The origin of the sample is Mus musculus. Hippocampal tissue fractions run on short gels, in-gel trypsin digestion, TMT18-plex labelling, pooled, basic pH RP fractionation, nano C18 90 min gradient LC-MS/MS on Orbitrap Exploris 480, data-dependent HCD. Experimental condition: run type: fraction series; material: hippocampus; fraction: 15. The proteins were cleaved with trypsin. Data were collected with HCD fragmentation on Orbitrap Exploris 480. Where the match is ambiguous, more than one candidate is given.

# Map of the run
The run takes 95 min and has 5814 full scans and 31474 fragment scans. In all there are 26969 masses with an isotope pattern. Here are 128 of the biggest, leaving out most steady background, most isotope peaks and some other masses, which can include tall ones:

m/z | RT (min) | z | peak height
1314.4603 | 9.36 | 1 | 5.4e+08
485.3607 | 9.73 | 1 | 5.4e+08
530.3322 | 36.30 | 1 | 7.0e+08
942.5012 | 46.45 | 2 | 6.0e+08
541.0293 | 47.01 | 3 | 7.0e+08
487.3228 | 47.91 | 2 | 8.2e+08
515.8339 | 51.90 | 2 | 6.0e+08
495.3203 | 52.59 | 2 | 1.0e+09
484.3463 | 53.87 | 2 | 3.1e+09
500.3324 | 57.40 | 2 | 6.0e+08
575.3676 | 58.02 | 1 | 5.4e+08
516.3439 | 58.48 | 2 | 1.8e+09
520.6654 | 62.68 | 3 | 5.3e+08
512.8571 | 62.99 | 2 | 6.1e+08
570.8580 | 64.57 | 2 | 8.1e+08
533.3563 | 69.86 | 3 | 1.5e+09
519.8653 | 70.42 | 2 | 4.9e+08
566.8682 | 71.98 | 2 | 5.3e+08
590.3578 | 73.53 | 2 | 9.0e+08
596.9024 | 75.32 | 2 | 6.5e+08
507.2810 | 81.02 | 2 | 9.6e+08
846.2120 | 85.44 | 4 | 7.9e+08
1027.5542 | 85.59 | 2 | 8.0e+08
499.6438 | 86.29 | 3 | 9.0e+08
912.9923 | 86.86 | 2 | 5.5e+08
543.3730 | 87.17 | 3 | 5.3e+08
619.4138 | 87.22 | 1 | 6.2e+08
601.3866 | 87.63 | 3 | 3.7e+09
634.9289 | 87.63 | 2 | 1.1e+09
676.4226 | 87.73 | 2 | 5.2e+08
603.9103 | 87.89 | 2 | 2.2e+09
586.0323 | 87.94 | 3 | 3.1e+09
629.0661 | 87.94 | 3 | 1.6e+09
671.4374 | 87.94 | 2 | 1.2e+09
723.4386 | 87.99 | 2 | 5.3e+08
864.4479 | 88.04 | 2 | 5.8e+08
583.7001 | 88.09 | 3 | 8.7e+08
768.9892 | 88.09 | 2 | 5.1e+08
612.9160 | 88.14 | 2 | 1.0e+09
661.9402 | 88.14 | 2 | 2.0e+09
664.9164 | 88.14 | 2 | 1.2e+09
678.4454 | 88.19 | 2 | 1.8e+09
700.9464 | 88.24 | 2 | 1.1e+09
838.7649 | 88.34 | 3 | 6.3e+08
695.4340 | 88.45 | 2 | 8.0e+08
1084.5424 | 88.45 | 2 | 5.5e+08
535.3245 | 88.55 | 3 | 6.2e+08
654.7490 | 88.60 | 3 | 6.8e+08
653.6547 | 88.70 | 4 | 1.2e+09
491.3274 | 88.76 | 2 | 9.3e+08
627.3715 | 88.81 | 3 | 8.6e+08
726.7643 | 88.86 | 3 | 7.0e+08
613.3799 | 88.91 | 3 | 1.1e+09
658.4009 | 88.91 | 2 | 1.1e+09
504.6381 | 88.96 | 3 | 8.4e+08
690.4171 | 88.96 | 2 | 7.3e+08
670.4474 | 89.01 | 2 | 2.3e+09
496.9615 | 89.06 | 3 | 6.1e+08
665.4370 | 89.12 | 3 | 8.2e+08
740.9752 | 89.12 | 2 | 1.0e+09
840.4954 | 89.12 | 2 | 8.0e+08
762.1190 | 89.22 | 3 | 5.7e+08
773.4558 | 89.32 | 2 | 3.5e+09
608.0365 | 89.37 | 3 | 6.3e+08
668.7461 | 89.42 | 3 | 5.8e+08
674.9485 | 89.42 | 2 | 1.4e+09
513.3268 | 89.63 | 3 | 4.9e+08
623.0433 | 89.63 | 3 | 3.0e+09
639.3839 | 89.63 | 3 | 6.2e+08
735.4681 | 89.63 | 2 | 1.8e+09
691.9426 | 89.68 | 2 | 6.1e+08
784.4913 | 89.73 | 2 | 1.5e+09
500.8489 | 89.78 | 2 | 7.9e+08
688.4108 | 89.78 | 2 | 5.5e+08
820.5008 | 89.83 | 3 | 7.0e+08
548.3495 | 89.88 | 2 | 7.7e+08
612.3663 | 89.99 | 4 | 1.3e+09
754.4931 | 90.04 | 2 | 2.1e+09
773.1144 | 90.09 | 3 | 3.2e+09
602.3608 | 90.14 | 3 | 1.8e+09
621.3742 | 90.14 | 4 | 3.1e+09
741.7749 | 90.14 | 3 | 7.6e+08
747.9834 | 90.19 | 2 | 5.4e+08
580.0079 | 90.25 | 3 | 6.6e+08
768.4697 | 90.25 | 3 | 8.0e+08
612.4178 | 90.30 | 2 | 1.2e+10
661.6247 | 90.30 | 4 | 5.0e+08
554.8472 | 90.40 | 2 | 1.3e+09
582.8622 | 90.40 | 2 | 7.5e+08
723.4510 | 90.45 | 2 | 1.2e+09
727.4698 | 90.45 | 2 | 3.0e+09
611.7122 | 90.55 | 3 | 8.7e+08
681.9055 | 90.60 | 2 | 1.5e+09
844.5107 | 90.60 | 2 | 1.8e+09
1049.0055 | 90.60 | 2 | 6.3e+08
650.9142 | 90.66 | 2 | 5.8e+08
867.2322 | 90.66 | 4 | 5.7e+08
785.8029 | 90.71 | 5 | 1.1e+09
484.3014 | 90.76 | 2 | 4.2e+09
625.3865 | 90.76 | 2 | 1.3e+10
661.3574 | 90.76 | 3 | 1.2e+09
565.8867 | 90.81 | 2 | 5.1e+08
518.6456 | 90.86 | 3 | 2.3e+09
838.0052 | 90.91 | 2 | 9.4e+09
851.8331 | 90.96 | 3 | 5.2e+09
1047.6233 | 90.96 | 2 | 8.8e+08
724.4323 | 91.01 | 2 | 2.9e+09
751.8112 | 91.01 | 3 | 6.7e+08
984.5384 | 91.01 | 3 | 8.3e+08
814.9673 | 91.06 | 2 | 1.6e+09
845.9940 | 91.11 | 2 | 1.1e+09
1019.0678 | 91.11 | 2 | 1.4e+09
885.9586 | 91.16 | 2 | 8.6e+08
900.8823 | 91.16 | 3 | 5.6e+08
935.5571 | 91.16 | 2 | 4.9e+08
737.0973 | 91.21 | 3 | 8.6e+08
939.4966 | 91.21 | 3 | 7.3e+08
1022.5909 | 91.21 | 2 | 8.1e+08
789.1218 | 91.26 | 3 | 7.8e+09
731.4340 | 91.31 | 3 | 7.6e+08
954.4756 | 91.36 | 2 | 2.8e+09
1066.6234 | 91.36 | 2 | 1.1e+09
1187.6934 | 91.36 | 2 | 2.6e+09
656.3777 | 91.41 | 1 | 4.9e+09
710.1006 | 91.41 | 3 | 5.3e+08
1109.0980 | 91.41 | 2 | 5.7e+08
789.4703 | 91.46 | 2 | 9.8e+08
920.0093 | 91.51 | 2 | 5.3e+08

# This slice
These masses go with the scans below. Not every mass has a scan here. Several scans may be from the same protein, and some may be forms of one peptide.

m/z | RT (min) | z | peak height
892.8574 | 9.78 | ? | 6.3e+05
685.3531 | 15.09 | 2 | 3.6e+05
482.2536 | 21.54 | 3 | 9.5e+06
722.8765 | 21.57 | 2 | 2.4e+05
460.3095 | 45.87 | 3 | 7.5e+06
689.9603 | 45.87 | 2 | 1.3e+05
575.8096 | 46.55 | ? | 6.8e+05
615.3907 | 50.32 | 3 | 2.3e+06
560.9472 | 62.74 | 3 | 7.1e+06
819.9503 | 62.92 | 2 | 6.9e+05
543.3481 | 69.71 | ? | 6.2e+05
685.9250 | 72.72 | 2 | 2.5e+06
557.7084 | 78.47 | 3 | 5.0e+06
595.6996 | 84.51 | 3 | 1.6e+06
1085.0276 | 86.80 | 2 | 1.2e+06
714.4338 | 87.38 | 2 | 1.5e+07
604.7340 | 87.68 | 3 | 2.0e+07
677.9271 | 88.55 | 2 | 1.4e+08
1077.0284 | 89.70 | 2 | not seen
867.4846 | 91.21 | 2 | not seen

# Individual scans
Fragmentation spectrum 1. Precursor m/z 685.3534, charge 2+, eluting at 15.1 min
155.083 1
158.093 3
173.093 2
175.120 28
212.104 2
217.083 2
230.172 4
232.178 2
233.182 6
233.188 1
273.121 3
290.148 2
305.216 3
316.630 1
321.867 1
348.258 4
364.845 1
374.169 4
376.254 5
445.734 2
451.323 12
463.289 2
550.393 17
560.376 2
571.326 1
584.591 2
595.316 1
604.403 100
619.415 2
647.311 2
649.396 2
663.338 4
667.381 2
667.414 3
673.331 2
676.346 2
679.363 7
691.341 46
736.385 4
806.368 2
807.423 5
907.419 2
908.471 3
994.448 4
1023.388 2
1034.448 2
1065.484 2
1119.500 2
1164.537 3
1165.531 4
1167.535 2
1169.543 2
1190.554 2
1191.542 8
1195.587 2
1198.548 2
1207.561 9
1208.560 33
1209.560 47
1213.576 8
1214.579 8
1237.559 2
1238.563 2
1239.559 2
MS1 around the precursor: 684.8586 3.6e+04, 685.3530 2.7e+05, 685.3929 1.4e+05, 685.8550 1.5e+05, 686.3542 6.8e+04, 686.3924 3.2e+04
Leading candidate: (tmtpro)-ASTDGATATDR (99%)
Fragment annotation:
175.120  y_1
290.148  y_2
691.341  y_7
806.368  y_8
907.419  y_9
994.448  y_10
376.254  b_1
463.289  b_2
679.363  b_4
736.385  b_5
807.423  b_6
908.471  b_7
1195.587  b_10
158.093  y_1-NH3
273.121  y_2-NH3
374.169  y_3-NH3
673.331  y_7-H2O
348.258  a_1
676.346  p-H2O^2
305.216  intact tag

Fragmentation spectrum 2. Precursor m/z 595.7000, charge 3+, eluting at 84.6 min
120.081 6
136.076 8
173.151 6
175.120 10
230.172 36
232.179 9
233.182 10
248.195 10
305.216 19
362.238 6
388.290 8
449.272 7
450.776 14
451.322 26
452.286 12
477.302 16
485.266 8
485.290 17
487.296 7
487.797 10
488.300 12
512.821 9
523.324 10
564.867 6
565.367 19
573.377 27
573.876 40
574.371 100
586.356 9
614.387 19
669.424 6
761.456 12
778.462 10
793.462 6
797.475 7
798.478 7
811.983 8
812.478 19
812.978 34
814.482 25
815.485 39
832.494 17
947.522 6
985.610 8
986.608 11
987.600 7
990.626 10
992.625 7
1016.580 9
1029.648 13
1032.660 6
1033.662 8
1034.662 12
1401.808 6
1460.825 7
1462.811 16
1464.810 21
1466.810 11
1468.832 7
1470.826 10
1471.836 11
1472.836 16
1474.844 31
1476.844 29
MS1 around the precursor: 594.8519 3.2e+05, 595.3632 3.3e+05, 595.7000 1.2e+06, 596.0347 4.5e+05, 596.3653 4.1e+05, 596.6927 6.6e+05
Leading candidate: (tmtpro)-TK(tmtpro)DAFYK(tmtpro) (90%)
Fragment annotation:
451.322  y_1
614.387  y_2
761.456  y_3
832.494  y_4
947.522  y_5
477.302  b_3^2
512.821  b_4^2
586.356  b_5^2
814.482  y_4-H2O
120.081  Imm-F
136.076  Imm-Y
305.216  intact tag

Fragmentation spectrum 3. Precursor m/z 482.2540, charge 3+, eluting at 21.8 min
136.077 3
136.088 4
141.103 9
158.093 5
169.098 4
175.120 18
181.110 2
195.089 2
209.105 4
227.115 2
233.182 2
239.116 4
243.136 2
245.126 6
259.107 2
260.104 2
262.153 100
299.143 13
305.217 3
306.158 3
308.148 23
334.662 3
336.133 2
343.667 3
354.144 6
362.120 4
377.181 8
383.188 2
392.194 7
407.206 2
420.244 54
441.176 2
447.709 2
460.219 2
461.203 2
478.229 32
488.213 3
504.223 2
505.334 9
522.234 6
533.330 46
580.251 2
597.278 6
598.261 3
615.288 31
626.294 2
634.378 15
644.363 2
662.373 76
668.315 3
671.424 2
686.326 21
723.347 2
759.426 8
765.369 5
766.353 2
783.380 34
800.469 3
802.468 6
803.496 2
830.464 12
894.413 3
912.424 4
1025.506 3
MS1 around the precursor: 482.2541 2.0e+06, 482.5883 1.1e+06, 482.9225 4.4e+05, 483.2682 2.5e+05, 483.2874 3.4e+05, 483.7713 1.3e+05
Leading candidate: (tmtpro)-DLEPAHTDSR (99%)
Fragment annotation:
175.120  y_1
262.153  y_2
377.181  y_3
478.229  y_4
615.288  y_5
308.148  y_5^2
686.326  y_6
343.667  y_6^2
783.380  y_7
392.194  y_7^2
912.424  y_8
1025.506  y_9
420.244  b_1
533.330  b_2
662.373  b_3
759.426  b_4
830.464  b_5
158.093  y_1-NH3
245.126  y_2-NH3
460.219  y_4-H2O
461.203  y_4-NH3
597.278  y_5-H2O
598.261  y_5-NH3
299.143  y_5-H2O^2
668.315  y_6-H2O
334.662  y_6-H2O^2
765.369  y_7-H2O
766.353  y_7-NH3
383.188  y_7-H2O^2
894.413  y_8-H2O
447.709  y_8-H2O^2
644.363  b_3-H2O
505.334  a_2
634.378  a_3
802.468  a_5
141.103  internal-PA-CO
169.098  internal-PA
181.110  internal-AH-CO
209.105  internal-AH
239.116  internal-HT
243.136  internal-LE
306.158  internal-PAH
336.133  internal-HTD-H2O
354.144  internal-HTD
407.206  internal-PAHT
441.176  internal-HTDS
522.234  internal-PAHTD
305.217  intact tag

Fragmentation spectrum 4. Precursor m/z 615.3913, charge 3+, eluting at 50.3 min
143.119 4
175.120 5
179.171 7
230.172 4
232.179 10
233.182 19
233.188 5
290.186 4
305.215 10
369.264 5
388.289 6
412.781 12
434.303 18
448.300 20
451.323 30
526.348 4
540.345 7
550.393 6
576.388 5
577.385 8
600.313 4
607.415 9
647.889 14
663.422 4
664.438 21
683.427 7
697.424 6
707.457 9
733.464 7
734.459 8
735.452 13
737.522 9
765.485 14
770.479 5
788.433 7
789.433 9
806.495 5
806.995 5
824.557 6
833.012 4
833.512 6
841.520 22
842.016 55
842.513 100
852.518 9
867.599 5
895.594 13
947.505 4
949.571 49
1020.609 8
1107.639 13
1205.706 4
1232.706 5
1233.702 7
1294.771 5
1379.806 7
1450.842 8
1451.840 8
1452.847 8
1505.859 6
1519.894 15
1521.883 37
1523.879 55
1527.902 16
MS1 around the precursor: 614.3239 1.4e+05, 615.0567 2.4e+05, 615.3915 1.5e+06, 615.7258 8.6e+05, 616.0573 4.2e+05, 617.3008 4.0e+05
Leading candidate: (tmtpro)-K(tmtpro)SAPSTGGVK(tmtpro) (99%)
Fragment annotation:
451.323  y_1
550.393  y_2
607.415  y_3
664.438  y_4
765.485  y_5
852.518  y_6
949.571  y_7
1020.609  y_8
1107.639  y_9
737.522  b_1
369.264  b_1^2
824.557  b_2
412.781  b_2^2
895.594  b_3
448.300  b_3^2
540.345  b_5^2
1294.771  b_8
647.889  b_8^2
697.424  b_9^2
867.599  a_3
305.215  intact tag

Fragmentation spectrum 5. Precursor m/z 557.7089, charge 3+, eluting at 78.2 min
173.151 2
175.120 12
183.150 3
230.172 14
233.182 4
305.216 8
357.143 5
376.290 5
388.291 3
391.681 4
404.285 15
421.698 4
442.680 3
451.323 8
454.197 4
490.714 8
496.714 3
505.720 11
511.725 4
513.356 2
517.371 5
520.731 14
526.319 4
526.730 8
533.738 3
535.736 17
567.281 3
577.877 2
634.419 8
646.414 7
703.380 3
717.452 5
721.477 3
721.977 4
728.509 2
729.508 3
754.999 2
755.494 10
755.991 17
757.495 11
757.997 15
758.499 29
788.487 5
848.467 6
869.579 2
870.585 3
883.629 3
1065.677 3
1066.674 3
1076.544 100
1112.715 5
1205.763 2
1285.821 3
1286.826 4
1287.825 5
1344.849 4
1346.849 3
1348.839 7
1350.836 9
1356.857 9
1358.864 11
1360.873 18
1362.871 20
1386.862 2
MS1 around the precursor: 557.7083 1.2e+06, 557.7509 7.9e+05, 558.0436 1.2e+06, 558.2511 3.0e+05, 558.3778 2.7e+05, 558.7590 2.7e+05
Leading candidate: (tmtpro)-VIEAAK(tmtpro)K(tmtpro) (90%)
Fragment annotation:
451.323  y_1
883.629  y_2
513.356  y_4^2
577.877  y_5^2
634.419  y_6^2
404.285  b_1
517.371  b_2
646.414  b_3
717.452  b_4
788.487  b_5
376.290  a_1
305.216  intact tag

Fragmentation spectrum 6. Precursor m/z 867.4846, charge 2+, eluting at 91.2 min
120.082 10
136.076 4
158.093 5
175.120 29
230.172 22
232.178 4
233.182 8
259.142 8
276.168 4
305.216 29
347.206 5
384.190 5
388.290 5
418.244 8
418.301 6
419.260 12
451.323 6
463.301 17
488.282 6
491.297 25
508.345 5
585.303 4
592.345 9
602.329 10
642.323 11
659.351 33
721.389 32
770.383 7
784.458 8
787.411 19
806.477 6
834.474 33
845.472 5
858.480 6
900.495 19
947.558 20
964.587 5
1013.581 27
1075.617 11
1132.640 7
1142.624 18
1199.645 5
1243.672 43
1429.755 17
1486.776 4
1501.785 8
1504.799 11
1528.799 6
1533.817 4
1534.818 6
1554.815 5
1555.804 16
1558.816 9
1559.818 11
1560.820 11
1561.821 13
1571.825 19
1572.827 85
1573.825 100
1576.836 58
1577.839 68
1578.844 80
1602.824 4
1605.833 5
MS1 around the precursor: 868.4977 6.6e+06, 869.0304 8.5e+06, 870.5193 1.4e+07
Leading candidate: (tmtpro)-WTELLQGPSAATR (99%)
Fragment annotation:
175.120  y_1
276.168  y_2
347.206  y_3
418.244  y_4
602.329  y_6
659.351  y_7
787.411  y_8
900.495  y_9
1013.581  y_10
1142.624  y_11
1243.672  y_12
491.297  b_1
592.345  b_2
721.389  b_3
834.474  b_4
947.558  b_5
1075.617  b_6
1132.640  b_7
158.093  y_1-NH3
259.142  y_2-NH3
585.303  y_6-NH3
642.323  y_7-NH3
770.383  y_8-NH3
463.301  a_1
806.477  a_4
858.480  p-H2O^2
305.216  intact tag

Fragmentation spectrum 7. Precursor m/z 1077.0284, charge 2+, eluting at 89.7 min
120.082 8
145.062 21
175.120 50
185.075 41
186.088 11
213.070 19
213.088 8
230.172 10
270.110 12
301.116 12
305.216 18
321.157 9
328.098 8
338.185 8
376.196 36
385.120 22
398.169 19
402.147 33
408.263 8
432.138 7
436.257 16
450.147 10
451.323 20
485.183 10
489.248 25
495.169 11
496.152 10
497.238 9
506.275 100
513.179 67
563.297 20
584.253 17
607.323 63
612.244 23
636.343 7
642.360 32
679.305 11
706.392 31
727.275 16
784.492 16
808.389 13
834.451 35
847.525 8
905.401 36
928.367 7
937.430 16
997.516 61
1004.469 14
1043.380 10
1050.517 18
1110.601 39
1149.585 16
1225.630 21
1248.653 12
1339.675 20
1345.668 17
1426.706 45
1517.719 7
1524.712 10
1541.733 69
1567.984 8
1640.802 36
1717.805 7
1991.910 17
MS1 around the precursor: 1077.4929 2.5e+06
Leading candidate: (tmtpro)-MAEGDELVVPETSDNSR (99%)
Fragment annotation:
175.120  y_1
376.196  y_3
679.305  y_6
905.401  y_8
1004.469  y_9
1345.668  y_12
1517.719  y_14
1717.805  y_16
436.257  b_1
636.343  b_3
808.389  b_5
937.430  b_6
1050.517  b_7
1149.585  b_8
1248.653  b_9
408.263  a_1
305.216  intact tag

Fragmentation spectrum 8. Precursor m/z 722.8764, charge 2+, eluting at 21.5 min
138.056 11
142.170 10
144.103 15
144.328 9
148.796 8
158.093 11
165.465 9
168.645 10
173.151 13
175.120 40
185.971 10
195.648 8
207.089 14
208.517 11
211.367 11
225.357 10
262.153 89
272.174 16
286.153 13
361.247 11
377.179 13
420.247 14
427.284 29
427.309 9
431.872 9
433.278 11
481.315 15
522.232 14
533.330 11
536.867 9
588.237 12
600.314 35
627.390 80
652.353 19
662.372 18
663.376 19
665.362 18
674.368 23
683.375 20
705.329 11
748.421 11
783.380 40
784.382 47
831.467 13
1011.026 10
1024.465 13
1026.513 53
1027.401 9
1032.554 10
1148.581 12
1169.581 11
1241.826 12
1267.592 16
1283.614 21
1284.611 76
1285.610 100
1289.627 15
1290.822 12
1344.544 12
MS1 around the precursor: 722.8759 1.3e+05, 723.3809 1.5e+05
Same neutral mass as scan 3, in a different charge state and at about the same time. Shared peaks include that scan's b_1, b_2, b_3, y_1, y_2, y_3 and y_7.
Leading candidate: (tmtpro)-DLEPAHTDSR (98%)
Fragment annotation:
175.120  y_1
262.153  y_2
377.179  y_3
783.380  y_7
420.247  b_1
533.330  b_2
662.372  b_3
158.093  y_1-NH3

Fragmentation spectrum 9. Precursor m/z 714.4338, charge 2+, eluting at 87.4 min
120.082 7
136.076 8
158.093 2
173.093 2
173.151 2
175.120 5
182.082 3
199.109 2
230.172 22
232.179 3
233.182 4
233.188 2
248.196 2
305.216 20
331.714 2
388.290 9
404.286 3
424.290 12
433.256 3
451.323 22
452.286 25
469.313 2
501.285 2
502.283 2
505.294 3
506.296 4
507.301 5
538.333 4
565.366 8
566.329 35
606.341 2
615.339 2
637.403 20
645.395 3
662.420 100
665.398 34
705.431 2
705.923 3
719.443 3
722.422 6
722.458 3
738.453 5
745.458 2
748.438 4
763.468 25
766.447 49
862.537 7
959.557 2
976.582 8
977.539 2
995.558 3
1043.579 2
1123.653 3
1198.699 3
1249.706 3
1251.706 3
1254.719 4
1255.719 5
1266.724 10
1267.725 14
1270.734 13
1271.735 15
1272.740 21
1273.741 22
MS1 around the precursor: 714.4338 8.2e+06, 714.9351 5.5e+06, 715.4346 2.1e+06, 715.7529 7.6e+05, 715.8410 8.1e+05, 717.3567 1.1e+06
Leading candidate: (tmtpro)-FNVTPNK(tmtpro) (99%)
Fragment annotation:
451.323  y_1
565.366  y_2
662.420  y_3
763.468  y_4
862.537  y_5
976.582  y_6
452.286  b_1
566.329  b_2
665.398  b_3
766.447  b_4
977.539  b_6
645.395  y_3-NH3
745.458  y_4-H2O
959.557  y_6-NH3
748.438  b_4-H2O
424.290  a_1
538.333  a_2
637.403  a_3
738.453  a_4
705.431  p-H2O^2
705.923  p-NH3^2
199.109  internal-TP
120.082  Imm-F
305.216  intact tag

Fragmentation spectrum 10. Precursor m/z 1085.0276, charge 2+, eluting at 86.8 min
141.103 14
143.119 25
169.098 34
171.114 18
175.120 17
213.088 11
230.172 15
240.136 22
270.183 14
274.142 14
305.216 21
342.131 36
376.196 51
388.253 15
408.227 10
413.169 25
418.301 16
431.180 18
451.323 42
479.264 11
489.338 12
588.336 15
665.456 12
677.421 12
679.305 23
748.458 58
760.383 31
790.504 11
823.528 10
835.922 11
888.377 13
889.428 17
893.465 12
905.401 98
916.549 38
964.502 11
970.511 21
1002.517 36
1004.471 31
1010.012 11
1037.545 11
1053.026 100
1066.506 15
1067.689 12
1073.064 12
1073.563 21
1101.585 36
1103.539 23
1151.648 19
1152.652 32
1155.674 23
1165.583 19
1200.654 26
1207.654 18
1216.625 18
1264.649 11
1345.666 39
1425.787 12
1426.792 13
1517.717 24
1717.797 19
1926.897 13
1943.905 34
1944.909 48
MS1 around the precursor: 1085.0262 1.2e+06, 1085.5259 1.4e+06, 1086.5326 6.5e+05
Compared with scan 7, this peptide measures about 16.00 Da heavier. The peaks in common include that scan's y_1, y_3, y_6, y_8, y_9, y_12, y_14 and y_16. Moved by the same mass: that scan's b_7 to 1066.506, b_8 to 1165.583, b_9 to 1264.649.
Leading candidate: (tmtpro)-M(ox)AEGDELVVPETSDNSR (99%)
Fragment annotation:
175.120  y_1
376.196  y_3
679.305  y_6
905.401  y_8
1004.471  y_9
1103.539  y_10
1216.625  y_11
1345.666  y_12
1517.717  y_14
1717.797  y_16
1066.506  b_7
1165.583  b_8
1264.649  b_9
888.377  y_8-NH3
588.336  b_3-CH4SO
760.383  b_5-CH4SO
889.428  b_6-CH4SO
1002.517  b_7-CH4SO
1101.585  b_8-CH4SO
1200.654  b_9-CH4SO
1053.026  p-CH4SO^2
305.216  intact tag

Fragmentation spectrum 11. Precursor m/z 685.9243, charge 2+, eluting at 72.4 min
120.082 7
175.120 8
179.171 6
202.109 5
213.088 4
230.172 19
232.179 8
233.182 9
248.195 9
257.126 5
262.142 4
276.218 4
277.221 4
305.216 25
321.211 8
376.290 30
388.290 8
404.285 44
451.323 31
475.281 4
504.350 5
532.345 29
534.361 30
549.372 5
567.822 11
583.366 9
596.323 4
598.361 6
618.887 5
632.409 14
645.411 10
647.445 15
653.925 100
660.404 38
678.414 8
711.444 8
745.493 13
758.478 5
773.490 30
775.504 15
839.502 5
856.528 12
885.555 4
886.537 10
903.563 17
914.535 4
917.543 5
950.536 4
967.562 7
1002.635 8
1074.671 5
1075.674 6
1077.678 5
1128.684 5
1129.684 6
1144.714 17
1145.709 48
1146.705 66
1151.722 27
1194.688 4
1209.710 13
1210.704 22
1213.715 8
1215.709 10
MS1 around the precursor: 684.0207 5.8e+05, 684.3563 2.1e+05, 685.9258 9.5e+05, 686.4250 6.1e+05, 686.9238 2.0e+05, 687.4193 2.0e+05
Leading candidate: (tmtpro)-VAQGIM(ox)K(tmtpro) (45%); alternatively (tmtpro)-VQAGIM(ox)K(tmtpro) (35%); alternatively (tmtpro)-VAGQIM(ox)K(tmtpro) (10%)
The peaks leave doubt about the order of one residue pair.
Fragment annotation (top candidate):
451.323  y_1
598.361  y_2
711.444  y_3
967.562  y_6
404.285  b_1
660.404  b_4
773.490  b_5
534.361  y_2-CH4SO
647.445  y_3-CH4SO
903.563  y_6-CH4SO
950.536  y_6-NH3
856.528  b_6-CH4SO
376.290  a_1
632.409  a_4
745.493  a_5
653.925  p-CH4SO^2
257.126  internal-AQG
305.216  intact tag

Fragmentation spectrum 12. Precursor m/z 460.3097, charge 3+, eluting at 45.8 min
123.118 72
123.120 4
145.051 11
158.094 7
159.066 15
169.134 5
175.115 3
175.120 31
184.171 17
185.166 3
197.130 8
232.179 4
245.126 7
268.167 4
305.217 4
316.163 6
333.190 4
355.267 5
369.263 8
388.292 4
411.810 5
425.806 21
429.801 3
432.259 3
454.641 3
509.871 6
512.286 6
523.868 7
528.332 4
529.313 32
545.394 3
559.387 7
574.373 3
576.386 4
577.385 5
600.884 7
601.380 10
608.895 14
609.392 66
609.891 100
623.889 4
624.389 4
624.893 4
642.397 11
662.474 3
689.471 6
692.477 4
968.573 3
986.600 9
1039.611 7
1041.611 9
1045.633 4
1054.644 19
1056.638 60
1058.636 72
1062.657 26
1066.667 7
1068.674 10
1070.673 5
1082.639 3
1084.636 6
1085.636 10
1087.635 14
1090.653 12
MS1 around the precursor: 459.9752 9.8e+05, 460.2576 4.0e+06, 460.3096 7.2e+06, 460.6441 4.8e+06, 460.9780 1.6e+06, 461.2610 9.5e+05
Leading candidate: (tmtpro)-K(tmtpro)IPVASR (99%)
Fragment annotation:
175.120  y_1
333.190  y_3
432.259  y_4
529.313  y_5
642.397  y_6
369.263  b_1^2
425.806  b_2^2
523.868  b_4^2
559.387  b_5^2
158.094  y_1-NH3
245.126  y_2-NH3
316.163  y_3-NH3
512.286  y_5-NH3
624.389  y_6-H2O
305.217  intact tag

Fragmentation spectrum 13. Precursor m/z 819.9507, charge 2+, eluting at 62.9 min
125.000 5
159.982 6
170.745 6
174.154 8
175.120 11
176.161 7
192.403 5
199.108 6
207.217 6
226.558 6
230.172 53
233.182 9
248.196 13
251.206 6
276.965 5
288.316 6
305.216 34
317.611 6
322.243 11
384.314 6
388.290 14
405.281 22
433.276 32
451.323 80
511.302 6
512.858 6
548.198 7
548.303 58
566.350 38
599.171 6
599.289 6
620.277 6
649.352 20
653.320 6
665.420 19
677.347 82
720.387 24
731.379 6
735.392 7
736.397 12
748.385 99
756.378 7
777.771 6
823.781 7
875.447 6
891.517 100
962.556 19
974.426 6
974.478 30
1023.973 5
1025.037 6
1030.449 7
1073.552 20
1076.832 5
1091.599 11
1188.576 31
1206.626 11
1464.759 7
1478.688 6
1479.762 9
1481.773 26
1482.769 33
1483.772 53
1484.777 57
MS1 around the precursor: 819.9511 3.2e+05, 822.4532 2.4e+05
Leading candidate: (tmtpro)-QDEAPEVDK(tmtpro) (99%)
Fragment annotation:
451.323  y_1
566.350  y_2
665.420  y_3
891.517  y_5
962.556  y_6
1091.599  y_7
1206.626  y_8
433.276  b_1
548.303  b_2
677.347  b_3
748.385  b_4
974.478  b_6
1073.552  b_7
1188.576  b_8
405.281  a_1
649.352  a_3
720.387  a_4
305.216  intact tag

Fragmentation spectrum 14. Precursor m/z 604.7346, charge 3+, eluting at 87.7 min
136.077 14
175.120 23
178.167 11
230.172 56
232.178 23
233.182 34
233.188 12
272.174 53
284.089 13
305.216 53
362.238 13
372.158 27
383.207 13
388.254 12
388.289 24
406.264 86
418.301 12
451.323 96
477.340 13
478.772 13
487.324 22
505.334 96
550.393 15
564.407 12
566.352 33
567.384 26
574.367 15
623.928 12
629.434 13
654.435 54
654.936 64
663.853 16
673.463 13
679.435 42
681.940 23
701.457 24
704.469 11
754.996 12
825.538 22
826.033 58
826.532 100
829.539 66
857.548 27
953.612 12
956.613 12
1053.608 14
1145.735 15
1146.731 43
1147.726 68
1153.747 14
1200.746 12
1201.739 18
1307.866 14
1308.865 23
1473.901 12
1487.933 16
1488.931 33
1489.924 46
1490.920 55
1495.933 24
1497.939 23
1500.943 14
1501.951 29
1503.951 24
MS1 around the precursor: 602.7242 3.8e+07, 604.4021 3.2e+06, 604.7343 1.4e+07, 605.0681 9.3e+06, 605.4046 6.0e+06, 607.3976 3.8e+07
Leading candidate: (tmtpro)-TVPVK(tmtpro)IDK(tmtpro) (99%)
Fragment annotation:
451.323  y_1
566.352  y_2
679.435  y_3
1307.866  y_6
654.435  y_6^2
406.264  b_1
505.334  b_2
701.457  b_4
567.384  b_5^2
623.928  b_6^2
487.324  b_2-H2O
477.340  a_2
673.463  a_4
629.434  internal-PVK(tmtpro)
857.548  internal-PVK(tmtpro)ID
305.216  intact tag
654.936  y_6^2 isotope

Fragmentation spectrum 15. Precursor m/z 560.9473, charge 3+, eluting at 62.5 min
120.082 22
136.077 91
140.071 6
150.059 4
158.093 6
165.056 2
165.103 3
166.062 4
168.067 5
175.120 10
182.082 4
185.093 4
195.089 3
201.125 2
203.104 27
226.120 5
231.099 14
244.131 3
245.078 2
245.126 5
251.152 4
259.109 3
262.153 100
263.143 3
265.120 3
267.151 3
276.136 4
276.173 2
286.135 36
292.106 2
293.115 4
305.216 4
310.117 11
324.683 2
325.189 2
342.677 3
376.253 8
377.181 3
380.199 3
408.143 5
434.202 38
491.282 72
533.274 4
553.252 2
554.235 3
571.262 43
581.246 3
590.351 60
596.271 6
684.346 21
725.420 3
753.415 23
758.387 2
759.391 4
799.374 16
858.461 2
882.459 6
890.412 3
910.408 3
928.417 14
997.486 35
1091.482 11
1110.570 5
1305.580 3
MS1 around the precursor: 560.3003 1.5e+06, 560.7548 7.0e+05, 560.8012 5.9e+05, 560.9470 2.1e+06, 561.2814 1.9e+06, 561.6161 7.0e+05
Leading candidate: (tmtpro)-ADVYEDIHGDSR (99%)
Fragment annotation:
175.120  y_1
262.153  y_2
377.181  y_3
434.202  y_4
571.262  y_5
286.135  y_5^2
684.346  y_6
342.677  y_6^2
799.374  y_7
928.417  y_8
1091.482  y_9
1305.580  y_11
376.253  b_1
491.282  b_2
590.351  b_3
753.415  b_4
882.459  b_5
997.486  b_6
1110.570  b_7
158.093  y_1-NH3
245.126  y_2-NH3
553.252  y_5-H2O
554.235  y_5-NH3
910.408  y_8-H2O
725.420  a_4
195.089  internal-HG
245.078  internal-ED
251.152  internal-IH
263.143  internal-VY
265.120  internal-YE-CO
293.115  internal-YE
310.117  internal-HGD
408.143  internal-YED
136.077  Imm-Y
305.216  intact tag

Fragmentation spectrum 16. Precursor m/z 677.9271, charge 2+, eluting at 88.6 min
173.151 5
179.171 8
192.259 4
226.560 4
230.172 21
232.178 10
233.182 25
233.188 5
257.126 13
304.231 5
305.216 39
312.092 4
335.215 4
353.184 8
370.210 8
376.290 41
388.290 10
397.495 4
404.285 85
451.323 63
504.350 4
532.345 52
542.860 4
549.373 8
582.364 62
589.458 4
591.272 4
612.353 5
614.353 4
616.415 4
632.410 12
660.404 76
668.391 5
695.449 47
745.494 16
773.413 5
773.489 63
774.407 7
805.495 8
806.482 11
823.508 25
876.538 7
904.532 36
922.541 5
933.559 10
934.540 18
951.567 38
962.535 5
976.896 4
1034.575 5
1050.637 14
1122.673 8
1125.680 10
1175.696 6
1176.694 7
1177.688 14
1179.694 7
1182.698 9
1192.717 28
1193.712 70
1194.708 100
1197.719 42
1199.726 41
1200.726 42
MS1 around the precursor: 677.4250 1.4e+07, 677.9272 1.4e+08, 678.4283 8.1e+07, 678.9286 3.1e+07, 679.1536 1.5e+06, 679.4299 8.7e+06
Leading candidate: (tmtpro)-VQAGIMK(tmtpro) (40%); alternatively (tmtpro)-VAGQIMK(tmtpro) (15%)
Fragment annotation (top candidate):
451.323  y_1
582.364  y_2
695.449  y_3
823.508  y_5
951.567  y_6
404.285  b_1
532.345  b_2
660.404  b_4
773.489  b_5
904.532  b_6
806.482  y_5-NH3
934.540  y_6-NH3
376.290  a_1
504.350  a_2
632.410  a_4
745.494  a_5
876.538  a_6
257.126  internal-QAG
370.210  internal-QAGI
305.216  intact tag

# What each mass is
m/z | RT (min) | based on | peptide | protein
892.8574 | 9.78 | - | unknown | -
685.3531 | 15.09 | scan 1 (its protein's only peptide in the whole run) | (tmtpro)-ASTDGATATDR | Zc3h4 (rests on one peptide)
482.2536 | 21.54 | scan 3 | (tmtpro)-DLEPAHTDSR | Sugp2
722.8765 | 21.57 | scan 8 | (tmtpro)-DLEPAHTDSR | Sugp2
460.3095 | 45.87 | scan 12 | (tmtpro)-K(tmtpro)IPVASR | Sugp2
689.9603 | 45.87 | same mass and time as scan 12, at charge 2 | (tmtpro)-K(tmtpro)IPVASR | Sugp2
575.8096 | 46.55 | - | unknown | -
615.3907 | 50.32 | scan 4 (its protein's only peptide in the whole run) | (tmtpro)-K(tmtpro)SAPSTGGVK(tmtpro) | H3-3a (or a close relative) (rests on one peptide)
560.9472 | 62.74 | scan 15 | (tmtpro)-ADVYEDIHGDSR | Sugp2
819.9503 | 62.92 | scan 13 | (tmtpro)-QDEAPEVDK(tmtpro) | Ncoa7
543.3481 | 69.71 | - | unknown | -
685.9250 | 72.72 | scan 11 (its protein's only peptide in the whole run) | (tmtpro)-VAQGIM(ox)K(tmtpro) (only a guess) | Kbtbd4, if the peptide is right (rests on one peptide)
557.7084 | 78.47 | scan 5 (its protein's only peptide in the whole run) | (tmtpro)-VIEAAK(tmtpro)K(tmtpro) | Hagh (rests on one peptide)
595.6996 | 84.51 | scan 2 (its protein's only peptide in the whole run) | (tmtpro)-TK(tmtpro)DAFYK(tmtpro) | Rasa1 (rests on one peptide)
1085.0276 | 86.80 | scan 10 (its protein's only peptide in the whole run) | (tmtpro)-M(ox)AEGDELVVPETSDNSR | Cdc42bpa (rests on one peptide)
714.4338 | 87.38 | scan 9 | (tmtpro)-FNVTPNK(tmtpro) | Ncoa7
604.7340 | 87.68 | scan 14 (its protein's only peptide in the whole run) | (tmtpro)-TVPVK(tmtpro)IDK(tmtpro) | Srp68 (rests on one peptide)
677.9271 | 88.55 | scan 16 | (tmtpro)-VQAGIMK(tmtpro) (only a guess) | -
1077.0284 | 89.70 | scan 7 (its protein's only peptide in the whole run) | (tmtpro)-MAEGDELVVPETSDNSR | Cdc42bpa (rests on one peptide)
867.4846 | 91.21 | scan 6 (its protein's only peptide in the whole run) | (tmtpro)-WTELLQGPSAATR | Stx6 (rests on one peptide)

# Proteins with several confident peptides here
- Scans 3, 8, 12 and 15: 3 peptides of SURP and G-patch domain-containing protein 2 (Sugp2, Q8CH09). These scans cover residues 48-59, 107-116 and 244-250 of its 1067 residues.
- Scans 9 and 13: 2 peptides of Nuclear receptor coactivator 7 (Ncoa7, Q6DFV7). These scans cover residues 134-140 and 488-496 of its 943 residues.